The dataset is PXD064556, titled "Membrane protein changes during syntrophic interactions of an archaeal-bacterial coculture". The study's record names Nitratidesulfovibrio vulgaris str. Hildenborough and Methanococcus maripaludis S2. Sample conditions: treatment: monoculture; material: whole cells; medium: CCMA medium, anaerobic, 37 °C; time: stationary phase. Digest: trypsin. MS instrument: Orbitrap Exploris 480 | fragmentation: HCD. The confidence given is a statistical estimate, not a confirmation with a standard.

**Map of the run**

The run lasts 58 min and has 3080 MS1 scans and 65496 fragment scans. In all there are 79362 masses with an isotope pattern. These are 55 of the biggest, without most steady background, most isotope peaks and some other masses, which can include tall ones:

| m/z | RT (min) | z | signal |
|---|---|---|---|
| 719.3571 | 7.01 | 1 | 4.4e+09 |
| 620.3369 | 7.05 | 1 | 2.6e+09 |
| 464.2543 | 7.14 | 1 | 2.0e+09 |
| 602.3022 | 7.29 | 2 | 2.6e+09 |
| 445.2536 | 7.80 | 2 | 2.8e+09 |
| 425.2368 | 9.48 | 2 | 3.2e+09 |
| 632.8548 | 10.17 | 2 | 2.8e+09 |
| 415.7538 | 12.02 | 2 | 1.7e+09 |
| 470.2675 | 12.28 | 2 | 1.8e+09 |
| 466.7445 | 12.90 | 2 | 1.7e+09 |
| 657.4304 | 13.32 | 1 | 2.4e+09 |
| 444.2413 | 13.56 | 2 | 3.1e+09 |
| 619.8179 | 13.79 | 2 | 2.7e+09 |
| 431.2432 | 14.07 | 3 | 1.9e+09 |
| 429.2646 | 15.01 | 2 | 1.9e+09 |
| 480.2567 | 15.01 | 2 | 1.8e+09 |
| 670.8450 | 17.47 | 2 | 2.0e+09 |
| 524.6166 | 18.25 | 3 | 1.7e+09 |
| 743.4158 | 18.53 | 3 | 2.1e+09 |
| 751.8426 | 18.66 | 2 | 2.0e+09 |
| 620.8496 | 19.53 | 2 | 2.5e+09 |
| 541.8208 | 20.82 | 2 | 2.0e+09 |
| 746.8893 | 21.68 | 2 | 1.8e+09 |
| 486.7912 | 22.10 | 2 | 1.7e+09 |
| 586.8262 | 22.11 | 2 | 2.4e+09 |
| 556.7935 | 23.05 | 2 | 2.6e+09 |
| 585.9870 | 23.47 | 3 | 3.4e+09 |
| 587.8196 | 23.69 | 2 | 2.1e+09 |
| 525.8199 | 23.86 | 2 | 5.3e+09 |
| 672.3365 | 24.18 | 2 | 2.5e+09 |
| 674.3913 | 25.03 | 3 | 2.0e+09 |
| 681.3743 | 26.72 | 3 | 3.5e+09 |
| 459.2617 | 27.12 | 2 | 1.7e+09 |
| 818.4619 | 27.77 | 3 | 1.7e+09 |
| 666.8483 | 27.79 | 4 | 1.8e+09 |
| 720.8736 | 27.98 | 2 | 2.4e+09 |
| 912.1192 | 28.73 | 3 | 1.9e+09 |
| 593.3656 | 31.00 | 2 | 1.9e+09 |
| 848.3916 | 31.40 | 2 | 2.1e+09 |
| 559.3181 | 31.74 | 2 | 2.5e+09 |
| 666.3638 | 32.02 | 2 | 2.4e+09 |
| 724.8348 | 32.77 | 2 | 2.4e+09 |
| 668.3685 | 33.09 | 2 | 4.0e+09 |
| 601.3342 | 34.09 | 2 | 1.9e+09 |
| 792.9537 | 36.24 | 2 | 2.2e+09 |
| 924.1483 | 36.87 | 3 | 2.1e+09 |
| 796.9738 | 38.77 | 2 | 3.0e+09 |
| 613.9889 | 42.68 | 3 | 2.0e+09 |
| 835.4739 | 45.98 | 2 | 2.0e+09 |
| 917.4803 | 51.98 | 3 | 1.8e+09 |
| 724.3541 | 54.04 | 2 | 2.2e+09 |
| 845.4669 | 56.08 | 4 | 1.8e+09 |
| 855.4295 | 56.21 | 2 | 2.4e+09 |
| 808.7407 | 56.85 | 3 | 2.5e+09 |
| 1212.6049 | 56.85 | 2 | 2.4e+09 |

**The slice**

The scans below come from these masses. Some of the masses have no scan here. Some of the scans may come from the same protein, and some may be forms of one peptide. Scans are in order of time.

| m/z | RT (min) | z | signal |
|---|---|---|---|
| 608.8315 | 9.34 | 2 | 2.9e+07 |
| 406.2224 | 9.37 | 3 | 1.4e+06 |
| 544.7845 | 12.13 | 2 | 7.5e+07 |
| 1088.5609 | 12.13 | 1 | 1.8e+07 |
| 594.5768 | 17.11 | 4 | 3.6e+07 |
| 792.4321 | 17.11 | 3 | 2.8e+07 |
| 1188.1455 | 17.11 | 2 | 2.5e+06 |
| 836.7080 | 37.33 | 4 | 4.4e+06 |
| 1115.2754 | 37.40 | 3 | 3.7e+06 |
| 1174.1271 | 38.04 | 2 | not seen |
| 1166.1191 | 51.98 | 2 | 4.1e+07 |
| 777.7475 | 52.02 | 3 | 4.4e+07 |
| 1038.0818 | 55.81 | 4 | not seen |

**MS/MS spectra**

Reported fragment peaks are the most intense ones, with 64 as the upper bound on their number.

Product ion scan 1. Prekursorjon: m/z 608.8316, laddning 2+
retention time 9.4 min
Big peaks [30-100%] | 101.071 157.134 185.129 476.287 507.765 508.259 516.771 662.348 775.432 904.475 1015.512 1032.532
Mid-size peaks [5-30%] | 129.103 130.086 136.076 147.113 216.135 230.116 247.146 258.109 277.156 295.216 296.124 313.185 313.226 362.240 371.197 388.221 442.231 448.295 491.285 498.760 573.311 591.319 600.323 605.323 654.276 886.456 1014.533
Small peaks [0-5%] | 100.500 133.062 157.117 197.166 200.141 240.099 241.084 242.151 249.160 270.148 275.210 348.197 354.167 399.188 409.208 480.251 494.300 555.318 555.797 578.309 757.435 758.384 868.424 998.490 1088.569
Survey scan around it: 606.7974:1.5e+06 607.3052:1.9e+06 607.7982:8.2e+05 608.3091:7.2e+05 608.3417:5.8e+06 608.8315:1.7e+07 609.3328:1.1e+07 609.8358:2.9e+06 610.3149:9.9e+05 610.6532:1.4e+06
Peak identities:
147.11  y1+
275.21  y2+
362.24  y3+
491.29  y4+
605.32  y5+
662.35  y6+
775.43  y7+
388.22  y7++
904.48  y8+
1032.53  y9+
516.77  y9++
573.31  y10++
185.13  b2+
313.19  b3+
442.23  b4+
555.32  b5+
129.10  y1-H2O+
130.09  y1-NH3+
1015.51  y9-NH3+
507.77  y9-H2O++
508.26  y9-NH3++
157.13  a2+
600.32  precursor-NH3++
216.14  int SK
230.12  int QE-CO
240.10  int QE-H2O
242.15  int IQ
258.11  int QE
101.07  imm Q
Match: AIQELGNESKK - very high
From: Methyl-accepting chemotaxis protein (MCP) (MMP0929, Q6LYQ9)

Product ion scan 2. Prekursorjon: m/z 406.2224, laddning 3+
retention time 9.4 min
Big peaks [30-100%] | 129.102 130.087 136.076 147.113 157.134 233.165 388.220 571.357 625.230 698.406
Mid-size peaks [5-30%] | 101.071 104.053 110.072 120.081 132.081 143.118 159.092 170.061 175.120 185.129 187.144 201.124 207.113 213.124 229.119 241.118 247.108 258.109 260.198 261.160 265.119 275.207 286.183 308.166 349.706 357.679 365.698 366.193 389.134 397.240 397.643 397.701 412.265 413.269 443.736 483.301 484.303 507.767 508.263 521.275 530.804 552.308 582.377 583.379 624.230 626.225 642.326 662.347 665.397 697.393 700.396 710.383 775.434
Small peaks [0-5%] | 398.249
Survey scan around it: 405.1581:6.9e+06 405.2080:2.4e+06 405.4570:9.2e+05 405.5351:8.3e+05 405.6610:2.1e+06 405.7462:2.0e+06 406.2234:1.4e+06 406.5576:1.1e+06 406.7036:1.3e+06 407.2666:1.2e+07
The same neutral mass as scan 1, at another charge and at about the same time. Shared peaks include scan 1's b2+, y1+, y2+, y6+, y7+ and y7++.
Peak identities:
147.11  y1+
275.21  y2+
662.35  y6+
775.43  y7+
388.22  y7++
185.13  b2+
129.10  y1-H2O+
130.09  y1-NH3+
443.74  y8-H2O++
507.77  y9-H2O++
157.13  a2+
101.07  imm Q
Match: AIQELGNESKK - very high
From: Methyl-accepting chemotaxis protein (MCP) (MMP0929, Q6LYQ9)

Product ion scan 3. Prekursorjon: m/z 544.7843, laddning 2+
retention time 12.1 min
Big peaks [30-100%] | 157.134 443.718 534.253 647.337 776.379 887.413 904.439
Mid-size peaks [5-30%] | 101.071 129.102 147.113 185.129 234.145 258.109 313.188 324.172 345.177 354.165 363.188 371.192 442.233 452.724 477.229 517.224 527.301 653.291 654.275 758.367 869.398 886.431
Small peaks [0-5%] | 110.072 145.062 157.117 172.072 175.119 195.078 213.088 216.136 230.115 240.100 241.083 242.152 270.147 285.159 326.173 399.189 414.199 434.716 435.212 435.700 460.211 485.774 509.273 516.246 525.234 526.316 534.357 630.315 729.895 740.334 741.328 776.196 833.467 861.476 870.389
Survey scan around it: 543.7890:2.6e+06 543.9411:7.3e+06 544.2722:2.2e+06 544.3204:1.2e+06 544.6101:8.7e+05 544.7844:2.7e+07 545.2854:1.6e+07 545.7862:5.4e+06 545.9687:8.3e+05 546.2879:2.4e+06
Against scan 2, this peptide measures about 128.09 Da lighter. The peaks in common include that scan's b2+ and y1+. Shifted by that mass, divided by the ion's charge: scan 2's y6+ to 534.25 (y5+ here), y7+ to 647.34 (y6+ here), y7++ to 324.17 (y6++ here).
Peak identities:
147.11  y1+
234.15  y2+
363.19  y3+
477.23  y4+
534.25  y5+
647.34  y6+
324.17  y6++
776.38  y7+
904.44  y8+
452.72  y8++
185.13  b2+
313.19  b3+
442.23  b4+
129.10  y1-H2O+
216.14  y2-H2O+
345.18  y3-H2O+
516.25  y5-H2O+
517.22  y5-NH3+
630.32  y6-NH3+
758.37  y7-H2O+
886.43  y8-H2O+
887.41  y8-NH3+
443.72  y8-H2O++
157.13  a2+
172.07  int GN
230.12  int QE-CO
240.10  int QE-H2O
242.15  int IQ
258.11  int QE
285.16  int LGN
371.19  int IQE
414.20  int ELGN
101.07  imm Q
Match: AIQELGNESK - very high
From: Methyl-accepting chemotaxis protein (MCP) (MMP0929, Q6LYQ9)

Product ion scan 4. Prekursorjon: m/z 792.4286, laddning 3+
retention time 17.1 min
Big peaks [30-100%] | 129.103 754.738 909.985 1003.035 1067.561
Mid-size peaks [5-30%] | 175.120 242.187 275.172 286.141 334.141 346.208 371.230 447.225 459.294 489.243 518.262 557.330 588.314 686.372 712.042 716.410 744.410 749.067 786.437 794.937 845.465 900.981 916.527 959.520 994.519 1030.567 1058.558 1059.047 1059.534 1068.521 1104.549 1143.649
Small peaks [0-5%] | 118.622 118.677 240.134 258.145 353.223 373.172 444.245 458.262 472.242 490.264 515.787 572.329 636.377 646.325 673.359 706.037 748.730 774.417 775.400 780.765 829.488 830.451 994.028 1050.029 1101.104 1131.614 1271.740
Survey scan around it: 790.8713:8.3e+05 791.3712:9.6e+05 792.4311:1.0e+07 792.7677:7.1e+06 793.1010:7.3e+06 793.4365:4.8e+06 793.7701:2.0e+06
Peak identities:
175.12  y1+
489.24  y4+
588.31  y5+
716.41  y6+
829.49  y7+
916.53  y8+
1030.57  y9+
515.79  y9++
1143.65  y10+
572.33  y10++
1271.74  y11+
636.38  y11++
744.41  y13++
794.94  y14++
845.47  y15++
909.99  y16++
959.52  y17++
1003.04  y18++
1067.56  y19++
712.04  y19+++
1131.61  y20++
754.74  y20+++
242.19  b2+
371.23  b3+
458.26  b4+
557.33  b5+
686.37  b6+
1104.55  b10+
673.36  b12++
830.45  b15++
1101.10  b20++
286.14  y5-NH3++
900.98  y16-H2O++
994.03  y18-H2O++
994.52  y18-NH3++
1058.56  y19-H2O++
1059.05  y19-NH3++
353.22  b3-H2O+
786.44  precursor-H2O+++
240.13  int KE-H2O
258.15  int KE
444.25  int KESV
Match: IKESVETTSEKINSIKVNAER - high
From: Methyl-accepting chemotaxis protein (MCP) (MMP0929, Q6LYQ9)

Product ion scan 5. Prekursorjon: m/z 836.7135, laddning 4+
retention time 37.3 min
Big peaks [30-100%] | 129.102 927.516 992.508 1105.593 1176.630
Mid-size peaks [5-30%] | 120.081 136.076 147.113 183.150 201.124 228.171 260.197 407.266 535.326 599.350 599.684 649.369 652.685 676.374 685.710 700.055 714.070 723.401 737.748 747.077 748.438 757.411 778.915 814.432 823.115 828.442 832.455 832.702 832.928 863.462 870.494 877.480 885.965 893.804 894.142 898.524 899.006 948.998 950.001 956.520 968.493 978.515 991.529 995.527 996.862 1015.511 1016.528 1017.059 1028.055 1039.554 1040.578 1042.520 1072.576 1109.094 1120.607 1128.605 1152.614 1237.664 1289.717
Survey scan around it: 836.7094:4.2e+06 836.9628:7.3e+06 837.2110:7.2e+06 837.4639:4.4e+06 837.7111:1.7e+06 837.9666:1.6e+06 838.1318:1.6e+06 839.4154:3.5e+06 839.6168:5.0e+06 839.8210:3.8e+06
Peak identities:
147.11  y1+
260.20  y2+
407.27  y3+
535.33  y5+
649.37  y6+
748.44  y7+
877.48  y8+
992.51  y9+
1105.59  y10+
1176.63  y11+
1289.72  y12+
723.40  y14++
1016.53  y19++
1109.09  y21++
1152.61  y22++
1237.66  y24++
1039.55  y30+++
1072.58  y31+++
228.17  b2+
757.41  b7+
870.49  b8+
927.52  b9+
778.92  b15++
828.44  b16++
885.97  b17++
950.00  b18++
978.52  b19++
652.69  b19+++
1028.06  b20++
685.71  b20+++
747.08  b22+++
823.12  b24+++
129.10  y1-H2O+
832.46  precursor-NH3++++
201.12  int IS
120.08  imm F
832.70  precursor-NH3++++ isotope
Match: KVEATIDLGISGKDEVDKGVIAIDEVNGAFLK - very high
From: Methyl-accepting chemotaxis protein (MCP) (MMP0929, Q6LYQ9)

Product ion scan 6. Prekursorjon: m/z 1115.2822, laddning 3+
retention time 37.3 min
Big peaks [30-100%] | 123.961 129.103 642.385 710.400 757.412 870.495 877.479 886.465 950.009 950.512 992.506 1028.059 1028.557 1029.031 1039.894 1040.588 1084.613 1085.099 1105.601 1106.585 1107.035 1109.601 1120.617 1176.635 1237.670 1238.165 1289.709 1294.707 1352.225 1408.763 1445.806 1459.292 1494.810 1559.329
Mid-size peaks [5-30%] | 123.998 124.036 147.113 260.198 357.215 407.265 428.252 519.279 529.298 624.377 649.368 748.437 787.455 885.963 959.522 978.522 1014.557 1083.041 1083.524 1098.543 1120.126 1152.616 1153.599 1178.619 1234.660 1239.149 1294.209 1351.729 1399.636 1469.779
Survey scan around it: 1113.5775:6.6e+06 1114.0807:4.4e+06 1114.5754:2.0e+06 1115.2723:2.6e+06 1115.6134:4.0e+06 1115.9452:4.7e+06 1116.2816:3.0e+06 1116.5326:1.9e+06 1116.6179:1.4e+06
The same neutral mass as scan 5, in a different charge state and at about the same time. Recurring here: that scan's y7+, y8+, y9+, y10+, y11+, y12+, y22++ and y24++.
Peak identities:
147.11  y1+
260.20  y2+
407.27  y3+
649.37  y6+
748.44  y7+
877.48  y8+
992.51  y9+
1105.60  y10+
1176.64  y11+
1289.71  y12+
1445.81  y14+
787.46  y15++
1152.62  y22++
1237.67  y24++
1294.21  y25++
1351.73  y26++
357.22  b3+
428.25  b4+
529.30  b5+
642.39  b6+
757.41  b7+
870.50  b8+
1040.59  b10+
885.96  b17++
950.01  b18++
978.52  b19++
1028.06  b20++
1084.61  b21++
1120.13  b22++
129.10  y1-H2O+
950.51  y18-NH3++
624.38  b6-H2O+
1109.60  precursor-NH3+++
886.47  b17++ isotope
1028.56  b20++ isotope
1238.17  y24++ isotope
1294.71  y25++ isotope
Match: KVEATIDLGISGKDEVDKGVIAIDEVNGAFLK - very high
From: Methyl-accepting chemotaxis protein (MCP) (MMP0929, Q6LYQ9)

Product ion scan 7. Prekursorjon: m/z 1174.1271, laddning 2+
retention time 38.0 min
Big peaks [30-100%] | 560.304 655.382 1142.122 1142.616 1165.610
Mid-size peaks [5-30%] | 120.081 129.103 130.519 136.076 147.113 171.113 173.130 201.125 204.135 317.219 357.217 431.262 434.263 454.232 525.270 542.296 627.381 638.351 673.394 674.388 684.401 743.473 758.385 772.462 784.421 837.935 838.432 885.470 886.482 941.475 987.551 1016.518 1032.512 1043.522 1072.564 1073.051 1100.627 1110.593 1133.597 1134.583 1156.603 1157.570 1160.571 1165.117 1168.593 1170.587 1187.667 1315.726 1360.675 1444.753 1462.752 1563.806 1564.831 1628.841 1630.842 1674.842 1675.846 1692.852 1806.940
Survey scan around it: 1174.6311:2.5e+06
Peak identities:
147.11  y1+
204.14  y2+
317.22  y3+
431.26  y4+
560.30  y5+
673.39  y6+
772.46  y7+
987.55  y9+
1100.63  y10+
1187.67  y11+
1315.73  y12+
1462.75  y13+
1563.81  y14+
1692.85  y15+
357.22  b3+
542.30  b5+
655.38  b6+
784.42  b7+
885.47  b8+
1032.51  b9+
1160.57  b10+
1360.68  b12+
1674.84  b15+
837.94  b15++
1072.56  b19++
129.10  y1-H2O+
1444.75  y13-H2O+
1675.85  y15-NH3+
454.23  b4-NH3+
525.27  b5-NH3+
638.35  b6-NH3+
627.38  a6+
1142.12  precursor-CH4SO++
1165.12  precursor-H2O++
1165.61  precursor-NH3++
171.11  int LG
173.13  int SI-CO
201.13  int SI
838.43  b15++ isotope
1142.62  precursor-CH4SO++ isotope
Match: KVENAIETM[+15.9949]QSITNVIENLGK - high
From: Methyl-accepting chemotaxis protein (MCP) (MMP0929, Q6LYQ9)

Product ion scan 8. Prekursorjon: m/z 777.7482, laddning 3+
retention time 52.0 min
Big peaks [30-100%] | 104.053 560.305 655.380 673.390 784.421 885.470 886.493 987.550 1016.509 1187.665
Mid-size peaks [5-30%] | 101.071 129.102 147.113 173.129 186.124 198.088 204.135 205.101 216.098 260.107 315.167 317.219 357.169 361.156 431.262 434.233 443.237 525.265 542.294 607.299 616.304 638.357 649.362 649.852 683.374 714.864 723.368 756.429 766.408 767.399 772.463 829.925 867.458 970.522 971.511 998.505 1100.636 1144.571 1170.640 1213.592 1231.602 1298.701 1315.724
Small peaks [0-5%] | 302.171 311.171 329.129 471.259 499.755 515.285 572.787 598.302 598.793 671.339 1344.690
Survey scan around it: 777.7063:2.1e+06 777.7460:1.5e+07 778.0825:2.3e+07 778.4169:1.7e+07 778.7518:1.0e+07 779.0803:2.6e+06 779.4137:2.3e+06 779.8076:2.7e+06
Compared with scan 7, the neutral mass is about 16.02 Da lighter. The peaks in common include that scan's y4+, y5+, y6+, y7+, y9+, y10+, y11+ and y12+. Shifted by that mass, divided by the ion's charge: scan 7's b9+ to 1016.51, b10+ to 1144.57, b15++ to 829.93.
Peak identities:
147.11  y1+
204.14  y2+
317.22  y3+
431.26  y4+
560.31  y5+
673.39  y6+
772.46  y7+
886.49  y8+
987.55  y9+
1100.64  y10+
1187.67  y11+
1315.72  y12+
471.26  b4+
542.29  b5+
655.38  b6+
784.42  b7+
885.47  b8+
443.24  b8++
1016.51  b9+
1144.57  b10+
572.79  b10++
1231.60  b11+
616.30  b11++
1344.69  b12+
723.37  b13++
829.93  b15++
129.10  y1-H2O+
186.12  y2-H2O+
970.52  y9-NH3+
1170.64  y11-NH3+
1298.70  y12-NH3+
649.36  y12-H2O++
649.85  y12-NH3++
525.27  b5-NH3+
638.36  b6-NH3+
766.41  b7-H2O+
767.40  b7-NH3+
867.46  b8-H2O+
434.23  b8-H2O++
998.51  b9-H2O+
499.76  b9-H2O++
1213.59  b11-H2O+
607.30  b11-H2O++
714.86  b13-NH3++
756.43  a7+
198.09  int QS-H2O
216.10  int QS
260.11  int MQ
302.17  int SIT
315.17  int TNV
361.16  int TMQ
101.07  imm Q
104.05  imm M
Match: KVENAIETMQSITNVIENLGK - very high
From: Methyl-accepting chemotaxis protein (MCP) (MMP0929, Q6LYQ9)

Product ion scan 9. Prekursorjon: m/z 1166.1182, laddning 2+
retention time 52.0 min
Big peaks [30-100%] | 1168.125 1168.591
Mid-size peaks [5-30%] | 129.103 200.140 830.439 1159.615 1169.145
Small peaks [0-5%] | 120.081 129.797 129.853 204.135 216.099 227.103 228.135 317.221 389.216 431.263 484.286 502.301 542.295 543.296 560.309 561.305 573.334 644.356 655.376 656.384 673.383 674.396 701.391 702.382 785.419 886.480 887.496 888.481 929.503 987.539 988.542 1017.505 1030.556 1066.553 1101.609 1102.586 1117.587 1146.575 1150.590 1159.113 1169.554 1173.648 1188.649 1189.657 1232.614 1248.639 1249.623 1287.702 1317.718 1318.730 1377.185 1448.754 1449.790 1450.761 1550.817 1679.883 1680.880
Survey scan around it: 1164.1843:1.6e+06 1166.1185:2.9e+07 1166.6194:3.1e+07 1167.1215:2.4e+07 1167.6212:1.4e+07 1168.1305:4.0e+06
Same neutral mass as scan 8, at another charge and at about the same time. Shared peaks include that scan's b5+, b6+, y2+, y3+, y4+, y5+, y6+ and y9+.
Peak identities:
204.14  y2+
317.22  y3+
431.26  y4+
560.31  y5+
673.38  y6+
987.54  y9+
542.30  b5+
655.38  b6+
886.48  b16++
129.10  y1-H2O+
Match: KVENAIETMQSITNVIENLGK - high
From: Methyl-accepting chemotaxis protein (MCP) (MMP0929, Q6LYQ9)

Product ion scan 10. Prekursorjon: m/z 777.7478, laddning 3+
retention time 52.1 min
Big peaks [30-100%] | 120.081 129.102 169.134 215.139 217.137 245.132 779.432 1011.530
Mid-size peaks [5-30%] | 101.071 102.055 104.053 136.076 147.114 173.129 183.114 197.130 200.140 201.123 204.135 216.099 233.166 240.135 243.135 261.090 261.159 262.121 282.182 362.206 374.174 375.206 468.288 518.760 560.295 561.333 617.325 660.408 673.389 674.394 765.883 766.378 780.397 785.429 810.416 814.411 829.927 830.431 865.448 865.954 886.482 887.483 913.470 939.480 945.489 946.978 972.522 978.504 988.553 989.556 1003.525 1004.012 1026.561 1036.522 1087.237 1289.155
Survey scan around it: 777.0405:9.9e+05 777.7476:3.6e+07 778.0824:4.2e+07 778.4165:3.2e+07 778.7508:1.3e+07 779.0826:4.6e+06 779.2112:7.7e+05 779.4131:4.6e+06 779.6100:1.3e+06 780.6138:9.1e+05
Same neutral mass as scan 9, at another charge and at about the same time. Shared peaks include scan 9's y2+, y5+ and y6+.
Peak identities:
147.11  y1+
204.14  y2+
560.30  y5+
673.39  y6+
886.48  y8+
780.40  b14++
829.93  b15++
129.10  y1-H2O+
765.88  y14-NH3++
830.43  y15-NH3++
101.07  imm Q
102.06  imm E
104.05  imm M
766.38  y14-NH3++ isotope
Match: KVENAIETMQSITNVIENLGK - high
From: Methyl-accepting chemotaxis protein (MCP) (MMP0929, Q6LYQ9)

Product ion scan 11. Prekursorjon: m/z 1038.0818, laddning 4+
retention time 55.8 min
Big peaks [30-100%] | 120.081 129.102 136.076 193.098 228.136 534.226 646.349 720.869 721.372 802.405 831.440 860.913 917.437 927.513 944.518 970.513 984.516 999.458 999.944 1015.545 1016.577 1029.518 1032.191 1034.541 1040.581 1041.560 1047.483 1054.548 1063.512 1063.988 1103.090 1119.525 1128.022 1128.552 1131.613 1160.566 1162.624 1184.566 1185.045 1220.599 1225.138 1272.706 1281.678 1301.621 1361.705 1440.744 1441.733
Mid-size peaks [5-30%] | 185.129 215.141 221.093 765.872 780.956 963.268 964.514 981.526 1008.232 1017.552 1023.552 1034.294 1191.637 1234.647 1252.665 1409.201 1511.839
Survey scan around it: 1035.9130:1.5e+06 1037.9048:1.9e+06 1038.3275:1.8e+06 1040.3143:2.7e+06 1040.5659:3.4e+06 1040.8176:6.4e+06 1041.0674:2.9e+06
Peak identities:
646.35  y6+
831.44  y8+
944.52  y9+
1015.55  y10+
185.13  b2+
927.51  b17++
1040.58  b19++
Match: AIQELGNESKKINEVTVLIKDVAEQTGLLALNASIEAAR - low
From: Methyl-accepting chemotaxis protein (MCP) (MMP0929, Q6LYQ9), if the peptide is right

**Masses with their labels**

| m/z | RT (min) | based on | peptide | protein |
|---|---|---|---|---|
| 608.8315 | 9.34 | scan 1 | AIQELGNESKK | Methyl-accepting chemotaxis protein (MCP) (Q6LYQ9) |
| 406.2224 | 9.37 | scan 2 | AIQELGNESKK | Methyl-accepting chemotaxis protein (MCP) (Q6LYQ9) |
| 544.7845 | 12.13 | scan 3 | AIQELGNESK | Methyl-accepting chemotaxis protein (MCP) (Q6LYQ9) |
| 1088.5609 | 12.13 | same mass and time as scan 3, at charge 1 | AIQELGNESK | Methyl-accepting chemotaxis protein (MCP) (Q6LYQ9) |
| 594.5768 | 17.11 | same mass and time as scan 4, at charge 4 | IKESVETTSEKINSIKVNAER | Methyl-accepting chemotaxis protein (MCP) (Q6LYQ9) |
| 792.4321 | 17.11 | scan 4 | IKESVETTSEKINSIKVNAER | Methyl-accepting chemotaxis protein (MCP) (Q6LYQ9) |
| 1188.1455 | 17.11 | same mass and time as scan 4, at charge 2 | IKESVETTSEKINSIKVNAER | Methyl-accepting chemotaxis protein (MCP) (Q6LYQ9) |
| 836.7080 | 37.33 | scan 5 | KVEATIDLGISGKDEVDKGVIAIDEVNGAFLK | Methyl-accepting chemotaxis protein (MCP) (Q6LYQ9) |
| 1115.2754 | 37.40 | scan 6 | KVEATIDLGISGKDEVDKGVIAIDEVNGAFLK | Methyl-accepting chemotaxis protein (MCP) (Q6LYQ9) |
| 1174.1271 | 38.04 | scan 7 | KVENAIETM[+15.9949]QSITNVIENLGK | Methyl-accepting chemotaxis protein (MCP) (Q6LYQ9) |
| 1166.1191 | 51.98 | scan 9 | KVENAIETMQSITNVIENLGK | Methyl-accepting chemotaxis protein (MCP) (Q6LYQ9) |
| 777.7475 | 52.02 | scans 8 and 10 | KVENAIETMQSITNVIENLGK | Methyl-accepting chemotaxis protein (MCP) (Q6LYQ9) |
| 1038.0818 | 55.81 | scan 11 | AIQELGNESKKINEVTVLIKDVAEQTGLLALNASIEAAR (uncertain) | Methyl-accepting chemotaxis protein (MCP) (Q6LYQ9), if the peptide is right |

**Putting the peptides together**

- Scans 1, 2, 3, 4, 5, 6, 7, 8, 9 and 10: 5 peptides of Methyl-accepting chemotaxis protein (MCP) (MMP0929, Q6LYQ9). These scans cover residues 262-293 and 360-412 of its 479 residues. Scan 11 may belong here too.